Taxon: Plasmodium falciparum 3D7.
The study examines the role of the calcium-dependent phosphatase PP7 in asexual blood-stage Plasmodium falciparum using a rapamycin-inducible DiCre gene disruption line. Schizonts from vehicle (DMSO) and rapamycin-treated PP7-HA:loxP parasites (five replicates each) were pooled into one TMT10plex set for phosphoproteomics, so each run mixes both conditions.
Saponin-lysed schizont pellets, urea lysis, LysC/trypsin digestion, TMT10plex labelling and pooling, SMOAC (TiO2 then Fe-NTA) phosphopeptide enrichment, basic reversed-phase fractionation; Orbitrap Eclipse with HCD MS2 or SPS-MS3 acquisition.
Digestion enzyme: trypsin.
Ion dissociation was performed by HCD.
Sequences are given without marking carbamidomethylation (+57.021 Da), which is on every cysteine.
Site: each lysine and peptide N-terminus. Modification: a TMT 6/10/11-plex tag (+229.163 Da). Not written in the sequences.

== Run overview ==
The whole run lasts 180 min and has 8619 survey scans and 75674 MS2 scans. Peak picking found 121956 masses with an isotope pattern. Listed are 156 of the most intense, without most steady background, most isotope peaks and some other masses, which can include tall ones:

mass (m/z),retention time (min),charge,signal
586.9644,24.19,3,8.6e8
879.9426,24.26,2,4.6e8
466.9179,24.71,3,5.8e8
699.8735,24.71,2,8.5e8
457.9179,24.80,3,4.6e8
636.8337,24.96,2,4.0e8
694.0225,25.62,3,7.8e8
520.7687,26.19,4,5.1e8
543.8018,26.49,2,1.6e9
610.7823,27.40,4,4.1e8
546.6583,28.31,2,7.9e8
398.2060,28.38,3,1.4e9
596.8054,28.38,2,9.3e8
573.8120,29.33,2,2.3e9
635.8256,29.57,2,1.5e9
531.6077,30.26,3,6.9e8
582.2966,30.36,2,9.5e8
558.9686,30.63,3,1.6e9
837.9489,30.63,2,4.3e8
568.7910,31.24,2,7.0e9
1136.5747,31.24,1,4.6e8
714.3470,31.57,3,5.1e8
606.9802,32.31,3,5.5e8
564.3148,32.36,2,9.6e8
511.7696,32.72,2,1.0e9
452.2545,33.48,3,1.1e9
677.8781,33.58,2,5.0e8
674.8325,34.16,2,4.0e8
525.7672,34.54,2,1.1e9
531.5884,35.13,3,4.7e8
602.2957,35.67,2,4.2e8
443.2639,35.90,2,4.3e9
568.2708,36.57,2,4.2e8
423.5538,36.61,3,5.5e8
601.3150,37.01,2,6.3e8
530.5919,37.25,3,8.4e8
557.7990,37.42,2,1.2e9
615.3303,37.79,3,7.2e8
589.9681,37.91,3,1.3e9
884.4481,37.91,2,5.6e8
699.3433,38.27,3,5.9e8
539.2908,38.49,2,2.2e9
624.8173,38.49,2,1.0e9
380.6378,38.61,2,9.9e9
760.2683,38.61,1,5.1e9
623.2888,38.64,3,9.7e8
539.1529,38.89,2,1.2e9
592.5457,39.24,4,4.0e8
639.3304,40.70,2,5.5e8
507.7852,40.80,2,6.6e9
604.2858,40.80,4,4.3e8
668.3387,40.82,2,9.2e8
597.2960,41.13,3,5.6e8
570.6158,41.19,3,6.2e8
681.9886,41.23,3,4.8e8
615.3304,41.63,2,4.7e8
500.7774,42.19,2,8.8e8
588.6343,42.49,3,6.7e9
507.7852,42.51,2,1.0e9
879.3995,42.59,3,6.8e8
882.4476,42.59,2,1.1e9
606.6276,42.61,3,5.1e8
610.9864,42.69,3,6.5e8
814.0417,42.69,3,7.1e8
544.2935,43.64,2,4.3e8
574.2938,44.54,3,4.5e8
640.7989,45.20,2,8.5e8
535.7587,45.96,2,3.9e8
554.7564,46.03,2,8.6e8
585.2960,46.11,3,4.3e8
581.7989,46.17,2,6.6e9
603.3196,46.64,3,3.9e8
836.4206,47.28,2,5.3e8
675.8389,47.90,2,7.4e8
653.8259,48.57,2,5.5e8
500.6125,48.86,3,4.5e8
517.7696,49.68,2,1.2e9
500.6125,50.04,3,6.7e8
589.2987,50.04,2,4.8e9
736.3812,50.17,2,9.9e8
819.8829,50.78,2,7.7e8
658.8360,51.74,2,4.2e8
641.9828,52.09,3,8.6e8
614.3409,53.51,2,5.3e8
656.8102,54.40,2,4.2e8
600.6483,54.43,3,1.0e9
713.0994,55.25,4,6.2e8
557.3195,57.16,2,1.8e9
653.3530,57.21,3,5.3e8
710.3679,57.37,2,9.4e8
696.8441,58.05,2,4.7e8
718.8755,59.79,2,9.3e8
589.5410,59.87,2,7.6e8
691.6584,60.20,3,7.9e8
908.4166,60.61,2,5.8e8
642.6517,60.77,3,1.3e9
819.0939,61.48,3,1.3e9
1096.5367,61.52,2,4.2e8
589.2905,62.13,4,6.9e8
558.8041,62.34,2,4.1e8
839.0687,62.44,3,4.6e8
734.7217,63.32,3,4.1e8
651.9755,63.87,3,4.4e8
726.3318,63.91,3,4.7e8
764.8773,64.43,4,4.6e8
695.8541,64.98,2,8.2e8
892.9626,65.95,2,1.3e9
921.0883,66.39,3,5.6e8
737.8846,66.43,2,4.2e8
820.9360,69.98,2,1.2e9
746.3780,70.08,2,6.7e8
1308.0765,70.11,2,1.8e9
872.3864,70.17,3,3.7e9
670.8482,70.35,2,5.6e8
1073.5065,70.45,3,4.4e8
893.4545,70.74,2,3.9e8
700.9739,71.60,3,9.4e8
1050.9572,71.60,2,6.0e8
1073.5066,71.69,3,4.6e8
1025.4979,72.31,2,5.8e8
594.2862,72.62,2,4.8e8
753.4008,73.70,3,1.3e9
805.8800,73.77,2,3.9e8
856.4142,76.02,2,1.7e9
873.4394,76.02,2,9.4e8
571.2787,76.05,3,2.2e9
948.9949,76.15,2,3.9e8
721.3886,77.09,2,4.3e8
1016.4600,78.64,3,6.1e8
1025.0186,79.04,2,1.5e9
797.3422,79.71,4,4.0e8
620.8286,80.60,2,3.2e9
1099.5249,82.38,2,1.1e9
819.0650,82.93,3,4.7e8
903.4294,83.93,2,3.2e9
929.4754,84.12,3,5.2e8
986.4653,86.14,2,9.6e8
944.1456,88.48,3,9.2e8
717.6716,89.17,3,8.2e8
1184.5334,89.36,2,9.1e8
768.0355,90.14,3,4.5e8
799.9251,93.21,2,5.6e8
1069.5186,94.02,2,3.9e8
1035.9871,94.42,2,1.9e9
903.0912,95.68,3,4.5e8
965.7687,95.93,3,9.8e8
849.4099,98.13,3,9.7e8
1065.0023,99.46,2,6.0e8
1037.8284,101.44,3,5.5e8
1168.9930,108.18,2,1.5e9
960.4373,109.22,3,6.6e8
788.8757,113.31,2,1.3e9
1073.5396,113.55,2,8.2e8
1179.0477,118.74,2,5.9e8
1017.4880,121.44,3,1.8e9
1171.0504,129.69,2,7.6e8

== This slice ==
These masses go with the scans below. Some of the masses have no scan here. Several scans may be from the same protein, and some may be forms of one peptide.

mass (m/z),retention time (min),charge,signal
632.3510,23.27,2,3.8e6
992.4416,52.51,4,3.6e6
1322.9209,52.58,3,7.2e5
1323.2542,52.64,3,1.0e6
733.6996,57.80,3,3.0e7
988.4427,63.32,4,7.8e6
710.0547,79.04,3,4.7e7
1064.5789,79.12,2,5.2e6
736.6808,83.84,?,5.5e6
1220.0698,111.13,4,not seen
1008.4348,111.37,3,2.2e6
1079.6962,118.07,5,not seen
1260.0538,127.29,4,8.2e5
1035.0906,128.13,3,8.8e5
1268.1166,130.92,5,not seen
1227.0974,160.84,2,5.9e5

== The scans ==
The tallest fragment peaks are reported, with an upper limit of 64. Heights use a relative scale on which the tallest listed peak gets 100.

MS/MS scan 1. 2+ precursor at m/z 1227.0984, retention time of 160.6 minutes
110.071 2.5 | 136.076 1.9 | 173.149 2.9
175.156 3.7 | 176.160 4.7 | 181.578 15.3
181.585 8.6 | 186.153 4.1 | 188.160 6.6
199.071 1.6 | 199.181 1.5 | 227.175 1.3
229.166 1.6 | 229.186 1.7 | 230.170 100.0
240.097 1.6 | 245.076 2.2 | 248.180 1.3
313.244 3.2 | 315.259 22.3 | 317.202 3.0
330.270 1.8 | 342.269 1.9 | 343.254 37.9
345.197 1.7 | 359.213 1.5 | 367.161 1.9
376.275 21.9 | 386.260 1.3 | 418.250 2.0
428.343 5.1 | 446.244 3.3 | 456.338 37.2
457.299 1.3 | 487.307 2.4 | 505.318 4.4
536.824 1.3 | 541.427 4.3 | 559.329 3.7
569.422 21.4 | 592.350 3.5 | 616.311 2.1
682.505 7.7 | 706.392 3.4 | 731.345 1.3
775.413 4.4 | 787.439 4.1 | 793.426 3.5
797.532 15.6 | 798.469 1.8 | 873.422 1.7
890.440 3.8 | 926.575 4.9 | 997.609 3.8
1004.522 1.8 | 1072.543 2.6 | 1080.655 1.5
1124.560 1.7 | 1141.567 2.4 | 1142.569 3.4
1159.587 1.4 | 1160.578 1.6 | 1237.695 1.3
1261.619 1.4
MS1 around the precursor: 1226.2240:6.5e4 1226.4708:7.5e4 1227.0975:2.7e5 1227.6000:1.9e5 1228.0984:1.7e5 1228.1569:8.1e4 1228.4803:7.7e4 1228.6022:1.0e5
Interpretation: ILLLDEAT(+79.97)SSLDS(+79.97)NSEK [0.25] or ILLLDEAT(+79.97)SS(+79.97)LDSNSEK [0.20] or ILLLDEAT(+79.97)S(+79.97)SLDSNSEK [0.15] or ILLLDEATSS(+79.97)LDS(+79.97)NSEK [0.15]
Source protein: Multidrug resistance protein 1 (PF3D7_0523000, Q7K6A5), if the peptide is right
Peak identities (best match): intact tag at 230.170, b1 at 343.254, b2 at 456.338, a1 at 315.259, y1 at 376.275, b3 at 569.422, b5 at 797.532, b4 at 682.505, a2 at 428.343, b6 at 926.575, y5-98 at 775.413, y2 at 505.318, a3 at 541.427, y6-98 at 890.440, b7 at 997.609, y3 at 592.350, y4 at 706.392, y2-18 at 487.307, internal DE at 245.076, internal LL-28 at 199.181, b8-98 at 1080.655, internal LL at 227.175

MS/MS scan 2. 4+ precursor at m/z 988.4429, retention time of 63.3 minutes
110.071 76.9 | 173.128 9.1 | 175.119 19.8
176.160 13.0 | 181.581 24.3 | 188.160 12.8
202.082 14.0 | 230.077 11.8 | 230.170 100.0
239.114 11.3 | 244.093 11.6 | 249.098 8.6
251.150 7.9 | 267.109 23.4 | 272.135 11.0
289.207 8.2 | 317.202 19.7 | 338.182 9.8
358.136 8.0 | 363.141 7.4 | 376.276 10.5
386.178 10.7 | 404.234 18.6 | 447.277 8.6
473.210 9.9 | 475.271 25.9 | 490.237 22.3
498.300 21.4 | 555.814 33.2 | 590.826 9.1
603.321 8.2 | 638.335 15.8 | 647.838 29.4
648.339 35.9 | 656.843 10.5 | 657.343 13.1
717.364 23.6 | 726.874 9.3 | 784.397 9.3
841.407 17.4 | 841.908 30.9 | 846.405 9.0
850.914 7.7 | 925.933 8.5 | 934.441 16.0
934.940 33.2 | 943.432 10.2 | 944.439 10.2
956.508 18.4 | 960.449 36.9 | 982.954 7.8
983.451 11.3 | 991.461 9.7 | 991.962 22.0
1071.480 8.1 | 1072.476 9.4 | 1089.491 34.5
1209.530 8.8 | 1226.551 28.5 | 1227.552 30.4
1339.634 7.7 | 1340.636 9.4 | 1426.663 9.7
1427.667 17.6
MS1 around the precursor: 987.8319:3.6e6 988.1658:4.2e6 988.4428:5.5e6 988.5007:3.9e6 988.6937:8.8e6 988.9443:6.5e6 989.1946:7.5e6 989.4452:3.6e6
Interpretation: SSAYKDS(+79.97)DTGNDADNMNSLSIHENENISNNR [0.65] or SSAYKDSDT(+79.97)GNDADNMNSLSIHENENISNNR [0.30]
Source protein: Multidrug resistance protein 1 (PF3D7_0523000, Q7K6A5)
Peak identities (best match): intact tag at 230.170, Imm-H at 110.071, y8 at 960.449, b8-98^2+ M+1 at 648.339, y9 at 1089.491, b14-98^2+ M+1 at 934.940, b6^2+ at 555.814, b12-98^2+ M+1 at 841.908, y10 M+1 at 1227.552, b8-98^2+ at 647.838, y10 at 1226.551, b3 at 475.271, y6 at 717.364, internal HE at 267.109, y4 at 490.237, b15-98^2+ M+1 at 991.962, b5^2+ at 498.300, y1 at 175.119, b1 at 317.202, b2 at 404.234, b12-98^2+ at 841.407, b14-98^2+ at 934.441, b4 at 638.335, internal NS at 202.082, internal ND at 230.077, internal EN at 244.093, internal HE-28 at 239.114, y2-17 at 272.135, y3-17 at 386.178, y4-17 at 473.210, internal SIH at 338.182, y12 at 1426.663, b15-98^2+ at 991.461, y9-18 M+1 at 1072.476, y11 M+1 at 1340.636, b10-98^2+ at 726.874, y7 at 846.405, y10-17 at 1209.530, a3 at 447.277, internal HE-18 at 249.098, y5 at 603.321, a1 at 289.207, y9-18 at 1071.480, internal NEN at 358.136, internal IH at 251.150, y11 at 1339.634

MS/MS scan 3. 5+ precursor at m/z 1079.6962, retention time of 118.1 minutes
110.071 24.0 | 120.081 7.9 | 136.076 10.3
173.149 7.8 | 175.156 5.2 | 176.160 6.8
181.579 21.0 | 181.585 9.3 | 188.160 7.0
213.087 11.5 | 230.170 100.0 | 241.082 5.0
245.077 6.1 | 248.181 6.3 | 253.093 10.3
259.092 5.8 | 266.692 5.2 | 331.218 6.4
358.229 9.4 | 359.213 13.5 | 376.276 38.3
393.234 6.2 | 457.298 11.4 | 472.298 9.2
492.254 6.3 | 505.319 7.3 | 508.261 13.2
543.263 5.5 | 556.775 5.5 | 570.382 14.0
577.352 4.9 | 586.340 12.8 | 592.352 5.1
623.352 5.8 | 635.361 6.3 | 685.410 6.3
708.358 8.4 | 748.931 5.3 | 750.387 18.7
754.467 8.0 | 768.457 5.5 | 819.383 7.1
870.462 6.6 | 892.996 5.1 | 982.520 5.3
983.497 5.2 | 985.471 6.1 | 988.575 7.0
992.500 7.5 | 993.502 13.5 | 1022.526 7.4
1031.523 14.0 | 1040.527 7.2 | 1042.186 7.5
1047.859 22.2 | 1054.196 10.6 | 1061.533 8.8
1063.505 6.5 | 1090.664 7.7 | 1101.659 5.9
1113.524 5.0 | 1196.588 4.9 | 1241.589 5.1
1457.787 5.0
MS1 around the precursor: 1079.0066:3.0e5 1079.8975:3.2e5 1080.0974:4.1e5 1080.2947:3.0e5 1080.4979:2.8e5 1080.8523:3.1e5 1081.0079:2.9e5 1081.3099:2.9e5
Interpretation: unidentified

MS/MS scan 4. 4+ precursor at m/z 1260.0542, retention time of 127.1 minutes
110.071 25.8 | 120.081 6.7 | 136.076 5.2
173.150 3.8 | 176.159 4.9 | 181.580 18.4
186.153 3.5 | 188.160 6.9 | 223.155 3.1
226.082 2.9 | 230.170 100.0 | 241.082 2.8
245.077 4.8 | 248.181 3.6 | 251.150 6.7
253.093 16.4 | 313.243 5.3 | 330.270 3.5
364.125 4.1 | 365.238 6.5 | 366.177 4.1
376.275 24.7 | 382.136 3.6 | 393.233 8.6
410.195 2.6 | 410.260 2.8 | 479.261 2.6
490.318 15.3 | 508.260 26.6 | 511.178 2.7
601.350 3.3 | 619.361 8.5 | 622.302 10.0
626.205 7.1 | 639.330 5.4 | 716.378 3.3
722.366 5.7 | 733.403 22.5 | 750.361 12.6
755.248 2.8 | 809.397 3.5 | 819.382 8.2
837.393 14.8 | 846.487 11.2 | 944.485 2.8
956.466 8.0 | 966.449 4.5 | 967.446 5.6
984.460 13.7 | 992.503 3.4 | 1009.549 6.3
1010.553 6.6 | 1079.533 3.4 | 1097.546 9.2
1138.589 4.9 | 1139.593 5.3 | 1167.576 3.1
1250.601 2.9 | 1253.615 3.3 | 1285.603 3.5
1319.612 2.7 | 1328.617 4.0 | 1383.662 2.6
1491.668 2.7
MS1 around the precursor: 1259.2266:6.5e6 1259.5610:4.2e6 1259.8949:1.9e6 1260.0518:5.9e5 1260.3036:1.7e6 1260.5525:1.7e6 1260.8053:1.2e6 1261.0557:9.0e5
Interpretation: YDNQSFLS(+79.97)TGS(+79.97)DKYGEQENS(+79.97)VLLHDEEDEYINENK [0.15] or YDNQSFLS(+79.97)T(+79.97)GSDKYGEQENS(+79.97)VLLHDEEDEYINENK [0.15] or YDNQSFLS(+79.97)T(+79.97)GS(+79.97)DKYGEQENSVLLHDEEDEYINENK [0.10] or YDNQSFLSTGS(+79.97)DKY(+79.97)GEQENS(+79.97)VLLHDEEDEYINENK [0.10]
Source protein: ATP-dependent zinc metalloprotease FTSH 1 (PF3D7_1239700, Q8I526), if the peptide is right
Peak identities (best match): intact tag at 230.170, b2 at 508.260, Imm-H at 110.071, y1 at 376.275, y4 at 733.403, internal HD at 253.093, y2 at 490.318, b5 at 837.393, b6 at 984.460, b4 at 750.361, y5 at 846.487, b3 at 622.302, b7 at 1097.546, b1 at 393.233, y3 at 619.361, b5-18 at 819.382, a6 at 956.466, Imm-F at 120.081, internal LH at 251.150, y6 M+1 at 1010.553, a1 at 365.238, y6 at 1009.549, a4 at 722.366, b6-18 M+1 at 967.446, y7 M+1 at 1139.593, Imm-Y at 136.076, y7 at 1138.589, internal DE at 245.077, b6-18 at 966.449, internal LS(+79.97)T-18 at 364.125, internal LHD at 366.177, internal LS(+79.97)T at 382.136, a5 at 809.397, b7-18 at 1079.533, y8 at 1253.615, y3-18 at 601.350, y4-17 at 716.378, internal LH-28 at 223.155, internal HDEE at 511.178, internal LLHD at 479.261

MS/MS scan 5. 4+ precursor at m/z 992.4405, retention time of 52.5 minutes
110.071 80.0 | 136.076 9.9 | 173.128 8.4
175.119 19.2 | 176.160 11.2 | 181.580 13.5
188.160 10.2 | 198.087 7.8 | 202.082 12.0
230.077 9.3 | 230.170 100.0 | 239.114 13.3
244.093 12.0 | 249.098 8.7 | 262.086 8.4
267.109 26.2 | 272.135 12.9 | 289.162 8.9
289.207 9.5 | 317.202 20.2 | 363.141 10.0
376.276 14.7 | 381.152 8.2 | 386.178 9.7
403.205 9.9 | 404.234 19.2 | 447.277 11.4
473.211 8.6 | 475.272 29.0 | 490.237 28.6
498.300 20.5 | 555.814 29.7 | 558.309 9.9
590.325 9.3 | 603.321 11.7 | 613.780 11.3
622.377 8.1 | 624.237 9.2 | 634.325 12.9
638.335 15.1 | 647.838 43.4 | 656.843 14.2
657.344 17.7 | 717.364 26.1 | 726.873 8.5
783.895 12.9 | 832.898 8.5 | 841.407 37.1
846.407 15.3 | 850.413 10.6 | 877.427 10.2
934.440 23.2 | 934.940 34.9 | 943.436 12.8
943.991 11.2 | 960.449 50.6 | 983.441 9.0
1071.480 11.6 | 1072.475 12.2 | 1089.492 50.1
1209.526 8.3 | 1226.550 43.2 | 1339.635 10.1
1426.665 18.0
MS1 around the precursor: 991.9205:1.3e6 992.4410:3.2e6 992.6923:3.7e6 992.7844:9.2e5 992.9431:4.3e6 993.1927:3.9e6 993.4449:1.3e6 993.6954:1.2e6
Interpretation: SSAYKDS(+79.97)DTGNDADNM(+15.99)NSLSIHENENISNNR [0.90] or SSAYKDSDT(+79.97)GNDADNM(+15.99)NSLSIHENENISNNR [0.05]
Source protein: Multidrug resistance protein 1 (PF3D7_0523000, Q7K6A5)
Peak identities (best match): intact tag at 230.170, Imm-H at 110.071, y8 at 960.449, y9 at 1089.492, b8-98^2+ at 647.838, y10 at 1226.550, b12-98^2+ at 841.407, b14-98^2+ M+1 at 934.940, b6^2+ at 555.814, b3 at 475.272, y4 at 490.237, internal HE at 267.109, y6 at 717.364, b14-98^2+ at 934.440, b5^2+ at 498.300, b1 at 317.202, y1 at 175.119, b2 at 404.234, y12 at 1426.665, y7 at 846.407, b4 at 638.335, internal HE-28 at 239.114, b11-98^2+ at 783.895, y2-17 at 272.135, y9-17 at 1072.475, internal EN at 244.093, internal NS at 202.082, y5 at 603.321, y9-18 at 1071.480, a3 at 447.277, y10^2+ at 613.780, y11 at 1339.635, internal HEN-18 at 363.141, Imm-Y at 136.076, y3 at 403.205, y3-17 at 386.178, a1 at 289.207, internal ND at 230.077, b7-98^2+ at 590.325, y2 at 289.162, internal HE-18 at 249.098, y4-17 at 473.211, b10-98^2+ at 726.873, internal NM(+15.99) at 262.086, y10-17 at 1209.526, internal HEN at 381.152

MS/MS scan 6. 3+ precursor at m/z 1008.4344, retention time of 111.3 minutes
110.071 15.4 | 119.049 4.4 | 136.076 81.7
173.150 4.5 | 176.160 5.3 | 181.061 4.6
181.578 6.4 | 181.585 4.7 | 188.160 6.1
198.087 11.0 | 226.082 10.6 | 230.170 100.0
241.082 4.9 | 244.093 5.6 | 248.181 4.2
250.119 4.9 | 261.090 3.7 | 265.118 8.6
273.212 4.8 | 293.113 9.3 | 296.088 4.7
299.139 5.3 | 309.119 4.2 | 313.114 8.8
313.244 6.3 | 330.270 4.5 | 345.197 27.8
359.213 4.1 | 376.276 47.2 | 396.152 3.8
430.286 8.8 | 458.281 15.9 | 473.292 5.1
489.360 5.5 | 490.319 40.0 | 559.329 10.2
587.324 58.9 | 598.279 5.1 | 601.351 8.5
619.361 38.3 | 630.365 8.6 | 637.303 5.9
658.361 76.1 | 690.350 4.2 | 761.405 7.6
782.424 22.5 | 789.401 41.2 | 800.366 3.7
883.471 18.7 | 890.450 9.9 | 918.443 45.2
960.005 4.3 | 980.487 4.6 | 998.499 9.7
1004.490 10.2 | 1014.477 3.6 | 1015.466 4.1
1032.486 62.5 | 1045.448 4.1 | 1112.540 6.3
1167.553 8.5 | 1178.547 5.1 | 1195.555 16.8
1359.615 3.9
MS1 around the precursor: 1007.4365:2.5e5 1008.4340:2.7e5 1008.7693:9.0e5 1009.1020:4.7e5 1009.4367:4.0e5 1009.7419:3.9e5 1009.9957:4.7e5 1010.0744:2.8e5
Interpretation: DLEAMENYYEENT(+79.97)NDTYENK [0.65] or DLEAMENYY(+79.97)EENTNDTYENK [0.30]
Source protein: Multidrug resistance protein 1 (PF3D7_0523000, Q7K6A5)
Peak identities (best match): intact tag at 230.170, Imm-Y at 136.076, b4 at 658.361, b7 at 1032.486, b3 at 587.324, y1 at 376.276, b6 at 918.443, b5 at 789.401, y2 at 490.319, y3 at 619.361, b1 at 345.197, y4 at 782.424, y5 at 883.471, b8 at 1195.555, b2 at 458.281, internal EN-18 at 226.082, a7 at 1004.490, a3 at 559.329, a6 at 890.450, y6 at 998.499, internal YE at 293.113, a2 at 430.286, a4 at 630.365, internal TY at 265.118, y3-18 at 601.351, a8 at 1167.553, a5 at 761.405, y7 at 1112.540, internal EN at 244.093, y2-17 at 473.292, y6-18 at 980.487, b7-17 at 1015.466, internal ME at 261.090, b7-18 at 1014.477

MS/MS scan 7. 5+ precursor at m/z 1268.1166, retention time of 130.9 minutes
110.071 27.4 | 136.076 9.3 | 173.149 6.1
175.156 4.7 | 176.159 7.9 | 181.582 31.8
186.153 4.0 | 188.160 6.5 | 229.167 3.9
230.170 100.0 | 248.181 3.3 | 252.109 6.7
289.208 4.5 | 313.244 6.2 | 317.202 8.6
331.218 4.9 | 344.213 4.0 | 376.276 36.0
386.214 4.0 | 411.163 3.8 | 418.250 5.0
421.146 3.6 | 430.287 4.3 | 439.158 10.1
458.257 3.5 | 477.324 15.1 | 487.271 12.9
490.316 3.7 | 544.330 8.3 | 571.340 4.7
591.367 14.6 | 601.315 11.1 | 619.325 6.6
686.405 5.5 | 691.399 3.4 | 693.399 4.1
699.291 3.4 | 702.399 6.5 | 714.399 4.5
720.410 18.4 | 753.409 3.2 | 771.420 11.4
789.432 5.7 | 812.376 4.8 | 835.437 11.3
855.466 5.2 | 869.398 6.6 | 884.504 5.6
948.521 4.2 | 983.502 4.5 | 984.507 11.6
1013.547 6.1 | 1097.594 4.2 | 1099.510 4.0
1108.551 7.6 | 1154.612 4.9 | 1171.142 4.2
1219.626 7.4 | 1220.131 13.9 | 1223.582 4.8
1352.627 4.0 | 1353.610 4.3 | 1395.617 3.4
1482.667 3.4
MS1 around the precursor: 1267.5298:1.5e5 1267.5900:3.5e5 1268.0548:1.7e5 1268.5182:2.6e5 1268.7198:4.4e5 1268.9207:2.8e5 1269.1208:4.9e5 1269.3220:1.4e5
Interpretation: unknown

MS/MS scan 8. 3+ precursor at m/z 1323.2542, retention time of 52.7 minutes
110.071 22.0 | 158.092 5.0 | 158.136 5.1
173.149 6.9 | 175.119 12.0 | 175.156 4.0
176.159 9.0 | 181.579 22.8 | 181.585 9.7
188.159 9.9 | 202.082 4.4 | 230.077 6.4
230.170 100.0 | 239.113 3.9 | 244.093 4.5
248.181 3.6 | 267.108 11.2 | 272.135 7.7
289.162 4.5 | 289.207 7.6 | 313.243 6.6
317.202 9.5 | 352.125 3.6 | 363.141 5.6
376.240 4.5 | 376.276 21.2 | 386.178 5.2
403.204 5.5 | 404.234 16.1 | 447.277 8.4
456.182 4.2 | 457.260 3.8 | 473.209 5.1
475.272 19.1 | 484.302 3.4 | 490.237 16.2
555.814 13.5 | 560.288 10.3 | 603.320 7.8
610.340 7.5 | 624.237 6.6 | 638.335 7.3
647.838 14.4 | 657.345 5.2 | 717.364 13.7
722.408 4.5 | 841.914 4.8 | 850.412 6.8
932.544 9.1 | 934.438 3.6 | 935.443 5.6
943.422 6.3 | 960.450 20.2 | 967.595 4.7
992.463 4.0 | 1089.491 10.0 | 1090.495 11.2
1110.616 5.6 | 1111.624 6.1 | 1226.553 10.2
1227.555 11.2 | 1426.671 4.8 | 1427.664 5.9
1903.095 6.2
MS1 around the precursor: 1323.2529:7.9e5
Interpretation: SSAYKDS(+79.97)DTGNDADNM(+15.99)NSLSIHENENISNNR with an M+1 precursor [0.70] or SSAYKDSDTGNDADNM(+15.99)NS(+79.97)LSIHENENISNNR with an M+1 precursor [0.20]
Source protein: Multidrug resistance protein 1 (PF3D7_0523000, Q7K6A5)
Peak identities (best match): intact tag at 230.170, Imm-H at 110.071, y8 at 960.450, b3 at 475.272, y4 at 490.237, b2 at 404.234, b8-98^2+ at 647.838, y6 at 717.364, b6^2+ at 555.814, y1 at 175.119, y9 M+1 at 1090.495, internal HE at 267.108, y10 M+1 at 1227.555, y10 at 1226.553, y9 at 1089.491, b1 at 317.202, a3 at 447.277, y5 at 603.320, y2-17 at 272.135, a1 at 289.207, a4 at 610.340, b4 at 638.335, internal ND at 230.077, y8-17 at 943.422, b6 M+1 at 1111.624, y12 M+1 at 1427.664, b6 at 1110.616, y3 at 403.204, y3-17 at 386.178, y4-17 at 473.209, y1-17 at 158.092, y12 at 1426.671, internal EN at 244.093, a2 at 376.240, y2 at 289.162, internal NS at 202.082, internal HE-28 at 239.113, b3-18 at 457.260, b14-98^2+ at 934.438

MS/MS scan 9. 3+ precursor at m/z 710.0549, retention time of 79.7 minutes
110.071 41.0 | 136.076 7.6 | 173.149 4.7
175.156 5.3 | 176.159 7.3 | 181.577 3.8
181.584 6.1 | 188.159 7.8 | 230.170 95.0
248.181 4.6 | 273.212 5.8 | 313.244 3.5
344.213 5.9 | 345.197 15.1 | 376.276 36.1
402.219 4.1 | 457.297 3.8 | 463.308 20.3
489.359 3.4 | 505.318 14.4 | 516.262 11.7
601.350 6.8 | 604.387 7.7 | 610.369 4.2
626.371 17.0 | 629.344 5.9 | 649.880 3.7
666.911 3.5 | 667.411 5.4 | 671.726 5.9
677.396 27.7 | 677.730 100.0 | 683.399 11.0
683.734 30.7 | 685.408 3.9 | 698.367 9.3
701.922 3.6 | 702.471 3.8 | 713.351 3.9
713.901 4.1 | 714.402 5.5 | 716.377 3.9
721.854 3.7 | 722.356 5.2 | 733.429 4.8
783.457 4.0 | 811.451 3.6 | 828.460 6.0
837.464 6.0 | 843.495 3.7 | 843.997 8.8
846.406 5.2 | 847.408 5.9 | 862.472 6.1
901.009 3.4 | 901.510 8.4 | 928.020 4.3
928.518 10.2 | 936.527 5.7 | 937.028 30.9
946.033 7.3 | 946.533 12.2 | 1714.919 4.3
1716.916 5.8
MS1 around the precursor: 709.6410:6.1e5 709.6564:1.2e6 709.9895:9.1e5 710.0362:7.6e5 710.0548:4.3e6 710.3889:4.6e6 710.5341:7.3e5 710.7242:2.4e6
Interpretation: DGNLS(+79.97)IKEEVEK [0.99]
Source protein: Multidrug resistance protein 1 (PF3D7_0523000, Q7K6A5)
Peak identities: intact tag at 230.170, y1 at 376.276, prec-98^3+ at 677.396, b1 at 345.197, y2 at 505.318, b3 at 516.262, b8^2+ at 698.367, y3 at 604.387, a4 at 601.350, y5 at 862.472, b4 at 629.344, b9-98^2+ M+1 at 714.402, y7^2+ M+1 at 667.411, y4 at 733.429, y6^2+ at 610.369, b2 at 402.219, b9-98^2+ at 713.901, y11-98^2+ at 843.495, b6-98 at 811.451, y7^2+ at 666.911

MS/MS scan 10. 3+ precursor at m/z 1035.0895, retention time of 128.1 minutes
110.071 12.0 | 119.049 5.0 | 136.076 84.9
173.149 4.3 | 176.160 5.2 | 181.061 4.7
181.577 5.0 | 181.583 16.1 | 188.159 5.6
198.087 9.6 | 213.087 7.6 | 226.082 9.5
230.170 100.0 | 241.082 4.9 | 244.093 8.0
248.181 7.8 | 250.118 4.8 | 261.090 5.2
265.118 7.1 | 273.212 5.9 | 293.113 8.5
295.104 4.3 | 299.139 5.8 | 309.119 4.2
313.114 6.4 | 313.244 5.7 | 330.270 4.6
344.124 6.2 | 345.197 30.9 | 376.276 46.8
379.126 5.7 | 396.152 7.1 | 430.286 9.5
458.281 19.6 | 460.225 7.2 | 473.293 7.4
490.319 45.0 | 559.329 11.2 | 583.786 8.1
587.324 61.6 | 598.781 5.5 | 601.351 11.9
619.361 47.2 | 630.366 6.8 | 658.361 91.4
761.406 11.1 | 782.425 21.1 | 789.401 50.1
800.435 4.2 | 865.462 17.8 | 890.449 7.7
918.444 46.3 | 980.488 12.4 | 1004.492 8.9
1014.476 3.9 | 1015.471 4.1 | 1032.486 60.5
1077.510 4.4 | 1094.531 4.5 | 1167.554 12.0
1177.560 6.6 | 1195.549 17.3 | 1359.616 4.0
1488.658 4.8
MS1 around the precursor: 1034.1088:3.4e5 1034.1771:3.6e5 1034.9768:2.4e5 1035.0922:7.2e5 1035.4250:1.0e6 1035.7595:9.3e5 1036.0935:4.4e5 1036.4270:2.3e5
Interpretation: DLEAMENYYEENT(+79.97)NDT(+79.97)YENK [0.55] or DLEAMENYY(+79.97)EENTNDT(+79.97)YENK [0.40]
Source protein: Multidrug resistance protein 1 (PF3D7_0523000, Q7K6A5)
Peak identities (best match): intact tag at 230.170, b4 at 658.361, Imm-Y at 136.076, b3 at 587.324, b7 at 1032.486, b5 at 789.401, y3 at 619.361, y1 at 376.276, b6 at 918.444, y2 at 490.319, b1 at 345.197, y4 at 782.425, b2 at 458.281, y5-98 at 865.462, b8 at 1195.549, y6-98 at 980.488, a8 at 1167.554, y3-18 at 601.351, a3 at 559.329, a5 at 761.406, internal EN-18 at 226.082, a2 at 430.286, a7 at 1004.492, internal YE at 293.113, internal EN at 244.093, a6 at 890.449, y2-17 at 473.293, internal YE-28 at 265.118, a4 at 630.366, internal ME at 261.090, y7-98 at 1094.531, b7-18 M+1 at 1015.471, b7-18 at 1014.476

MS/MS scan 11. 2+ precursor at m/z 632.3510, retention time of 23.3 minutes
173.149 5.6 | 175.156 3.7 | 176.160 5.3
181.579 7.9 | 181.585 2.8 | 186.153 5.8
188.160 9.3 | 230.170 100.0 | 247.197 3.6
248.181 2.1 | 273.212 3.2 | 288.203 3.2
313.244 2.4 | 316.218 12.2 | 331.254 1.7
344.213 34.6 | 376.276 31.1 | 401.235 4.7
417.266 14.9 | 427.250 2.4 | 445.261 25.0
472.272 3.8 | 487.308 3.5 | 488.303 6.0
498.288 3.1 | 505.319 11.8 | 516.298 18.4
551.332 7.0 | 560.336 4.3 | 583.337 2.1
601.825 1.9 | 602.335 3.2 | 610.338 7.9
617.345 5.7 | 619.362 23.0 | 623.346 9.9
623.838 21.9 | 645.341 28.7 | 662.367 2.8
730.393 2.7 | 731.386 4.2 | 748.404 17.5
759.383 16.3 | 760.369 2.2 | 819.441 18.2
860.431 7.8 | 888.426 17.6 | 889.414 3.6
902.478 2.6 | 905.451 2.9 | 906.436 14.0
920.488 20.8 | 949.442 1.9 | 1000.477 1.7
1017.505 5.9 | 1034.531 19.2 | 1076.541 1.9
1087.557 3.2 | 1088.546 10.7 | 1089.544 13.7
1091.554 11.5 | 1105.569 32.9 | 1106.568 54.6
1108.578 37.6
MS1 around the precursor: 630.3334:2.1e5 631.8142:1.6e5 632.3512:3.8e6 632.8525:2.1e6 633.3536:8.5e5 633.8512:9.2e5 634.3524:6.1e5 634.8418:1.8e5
Interpretation: NTAENEK [0.99]
Source protein: Multidrug resistance protein 1 (PF3D7_0523000, Q7K6A5)
Peak identities: intact tag at 230.170, b1 at 344.213, y1 at 376.276, b4 at 645.341, b2 at 445.261, y3 at 619.362, prec-17^2+ at 623.838, y6 at 920.488, b3 at 516.298, y5 at 819.441, b6 at 888.426, y4 at 748.404, b5 at 759.383, a2 at 417.266, a1 at 316.218, y2 at 505.319, prec-18^2+ at 623.346, a6 at 860.431, a3 at 488.303, a4 at 617.345, a5 at 731.386, y2-18 at 487.308, y3-17 at 602.335, b3-18 at 498.288, y4-18 at 730.393, y6-18 at 902.478, b2-18 at 427.250

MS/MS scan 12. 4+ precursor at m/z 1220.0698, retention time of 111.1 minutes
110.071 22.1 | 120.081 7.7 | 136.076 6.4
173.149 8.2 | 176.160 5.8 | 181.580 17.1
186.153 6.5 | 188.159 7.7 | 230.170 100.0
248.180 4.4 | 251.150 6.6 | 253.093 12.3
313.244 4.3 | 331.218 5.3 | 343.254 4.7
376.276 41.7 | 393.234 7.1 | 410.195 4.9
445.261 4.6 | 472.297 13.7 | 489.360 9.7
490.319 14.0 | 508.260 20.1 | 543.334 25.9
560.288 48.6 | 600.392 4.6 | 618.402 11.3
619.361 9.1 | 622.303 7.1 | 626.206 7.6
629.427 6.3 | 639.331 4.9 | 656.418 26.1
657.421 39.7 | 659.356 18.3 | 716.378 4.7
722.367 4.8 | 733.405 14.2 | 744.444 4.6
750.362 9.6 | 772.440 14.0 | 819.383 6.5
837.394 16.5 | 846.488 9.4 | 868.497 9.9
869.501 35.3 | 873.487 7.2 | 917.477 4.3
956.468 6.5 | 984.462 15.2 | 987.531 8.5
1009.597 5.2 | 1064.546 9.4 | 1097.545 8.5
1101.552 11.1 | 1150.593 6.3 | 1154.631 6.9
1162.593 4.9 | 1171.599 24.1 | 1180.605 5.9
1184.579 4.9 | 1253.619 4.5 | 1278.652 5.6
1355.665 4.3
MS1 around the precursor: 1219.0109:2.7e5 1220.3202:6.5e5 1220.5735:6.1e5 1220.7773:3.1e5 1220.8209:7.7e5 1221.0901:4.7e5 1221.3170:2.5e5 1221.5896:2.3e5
Interpretation: YDNQSFLSTGS(+79.97)DKYGEQENSVLLHDEEDEYINENK [0.25] or YDNQSFLSTGSDKYGEQENS(+79.97)VLLHDEEDEYINENK [0.25] or YDNQSFLST(+79.97)GSDKYGEQENSVLLHDEEDEYINENK [0.20] or YDNQSFLSTGSDKY(+79.97)GEQENSVLLHDEEDEYINENK [0.10]
Source protein: ATP-dependent zinc metalloprotease FTSH 1 (PF3D7_1239700, Q8I526)
Peak identities (best match): intact tag at 230.170, y1 at 376.276, Imm-H at 110.071, b2 at 508.260, b5 at 837.394, b6 at 984.462, y4 at 733.405, y2 at 490.319, b4 at 750.362, y5 at 846.488, y3 at 619.361, b7 at 1097.545, Imm-F at 120.081, b1 at 393.234, b3 at 622.303, b5-18 at 819.383, a6 at 956.468, Imm-Y at 136.076, b8 at 1184.579, a4 at 722.367, y4-17 at 716.378, y8 at 1253.619

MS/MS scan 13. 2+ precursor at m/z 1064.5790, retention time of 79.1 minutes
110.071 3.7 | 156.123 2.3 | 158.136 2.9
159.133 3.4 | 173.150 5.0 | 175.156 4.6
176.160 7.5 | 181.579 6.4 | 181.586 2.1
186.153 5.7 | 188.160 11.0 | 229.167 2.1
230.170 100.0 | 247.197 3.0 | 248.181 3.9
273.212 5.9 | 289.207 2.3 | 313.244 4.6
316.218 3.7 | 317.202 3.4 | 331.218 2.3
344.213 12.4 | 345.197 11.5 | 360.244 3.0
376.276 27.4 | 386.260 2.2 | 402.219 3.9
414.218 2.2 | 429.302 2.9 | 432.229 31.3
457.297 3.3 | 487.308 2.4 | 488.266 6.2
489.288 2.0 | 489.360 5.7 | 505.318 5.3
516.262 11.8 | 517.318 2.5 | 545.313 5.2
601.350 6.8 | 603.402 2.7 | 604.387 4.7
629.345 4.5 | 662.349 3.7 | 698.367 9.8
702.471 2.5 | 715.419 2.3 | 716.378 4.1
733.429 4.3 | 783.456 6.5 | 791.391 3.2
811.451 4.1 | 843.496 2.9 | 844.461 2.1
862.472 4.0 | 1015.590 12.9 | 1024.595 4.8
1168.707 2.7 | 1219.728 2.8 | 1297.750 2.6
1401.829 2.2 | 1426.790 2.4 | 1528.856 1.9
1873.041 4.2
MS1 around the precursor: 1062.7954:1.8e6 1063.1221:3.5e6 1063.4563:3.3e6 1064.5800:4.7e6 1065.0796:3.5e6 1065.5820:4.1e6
The same neutral mass as scan 9, in a different charge state. Recurring here: scan 9's b3, b4, b8^2+, y1, y2, y3, y4 and y5.
Interpretation: DGNLS(+79.97)IKEEVEK [0.99]
Source protein: Multidrug resistance protein 1 (PF3D7_0523000, Q7K6A5)
Peak identities: intact tag at 230.170, y1 at 376.276, prec-98^2+ at 1015.590, b3 at 516.262, b1 at 345.197, b8^2+ at 698.367, a4 at 601.350, a3 at 488.266, y2 at 505.318, y3 at 604.387, b4 at 629.345, y4 at 733.429, b6-98 at 811.451, y5 at 862.472, b2 at 402.219, a1 at 317.202, y11-98^2+ at 843.496, y6 at 1219.728, b7-98 at 1168.707, b8-98 at 1297.750, b9-98 at 1426.790, y2-18 at 487.308, y4-18 at 715.419, y8-98 at 1401.829, y5-18 at 844.461

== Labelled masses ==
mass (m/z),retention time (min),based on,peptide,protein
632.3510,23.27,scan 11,NTAENEK,PF3D7_0523000
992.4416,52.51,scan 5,SSAYKDS(+79.97)DTGNDADNM(+15.99)NSLSIHENENISNNR (site uncertain),PF3D7_0523000
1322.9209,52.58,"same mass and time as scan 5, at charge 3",SSAYKDS(+79.97)DTGNDADNM(+15.99)NSLSIHENENISNNR (site uncertain),PF3D7_0523000
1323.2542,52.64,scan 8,SSAYKDS(+79.97)DTGNDADNM(+15.99)NSLSIHENENISNNR with an M+1 precursor (site uncertain),PF3D7_0523000
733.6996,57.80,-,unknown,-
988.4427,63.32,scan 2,SSAYKDS(+79.97)DTGNDADNMNSLSIHENENISNNR (site uncertain),PF3D7_0523000
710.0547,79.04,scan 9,DGNLS(+79.97)IKEEVEK,PF3D7_0523000
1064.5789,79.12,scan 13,DGNLS(+79.97)IKEEVEK,PF3D7_0523000
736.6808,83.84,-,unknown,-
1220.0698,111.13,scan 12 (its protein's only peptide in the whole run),YDNQSFLSTGS(+79.97)DKYGEQENSVLLHDEEDEYINENK (site uncertain),ATP-dependent zinc metalloprotease FTSH 1 (Q8I526) (rests on one peptide)
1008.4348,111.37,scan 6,DLEAMENYYEENT(+79.97)NDTYENK (site uncertain),PF3D7_0523000
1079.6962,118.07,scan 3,unknown,-
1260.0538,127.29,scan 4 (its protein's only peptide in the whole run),YDNQSFLS(+79.97)TGS(+79.97)DKYGEQENS(+79.97)VLLHDEEDEYINENK (only a guess),"ATP-dependent zinc metalloprotease FTSH 1 (Q8I526), if the peptide is right (rests on one peptide)"
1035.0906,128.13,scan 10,DLEAMENYYEENT(+79.97)NDT(+79.97)YENK (site uncertain),PF3D7_0523000
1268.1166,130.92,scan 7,unknown,-
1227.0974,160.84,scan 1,ILLLDEAT(+79.97)SSLDS(+79.97)NSEK (only a guess),"PF3D7_0523000, if the peptide is right"

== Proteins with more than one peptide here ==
- Scans 2, 5, 6, 8, 9, 10, 11 and 13: 4 peptides of Multidrug resistance protein 1 (PF3D7_0523000, Q7K6A5). These scans cover residues 10-21, 484-503, 714-744 and 748-754 of its 1419 residues. Scan 1 may belong here too.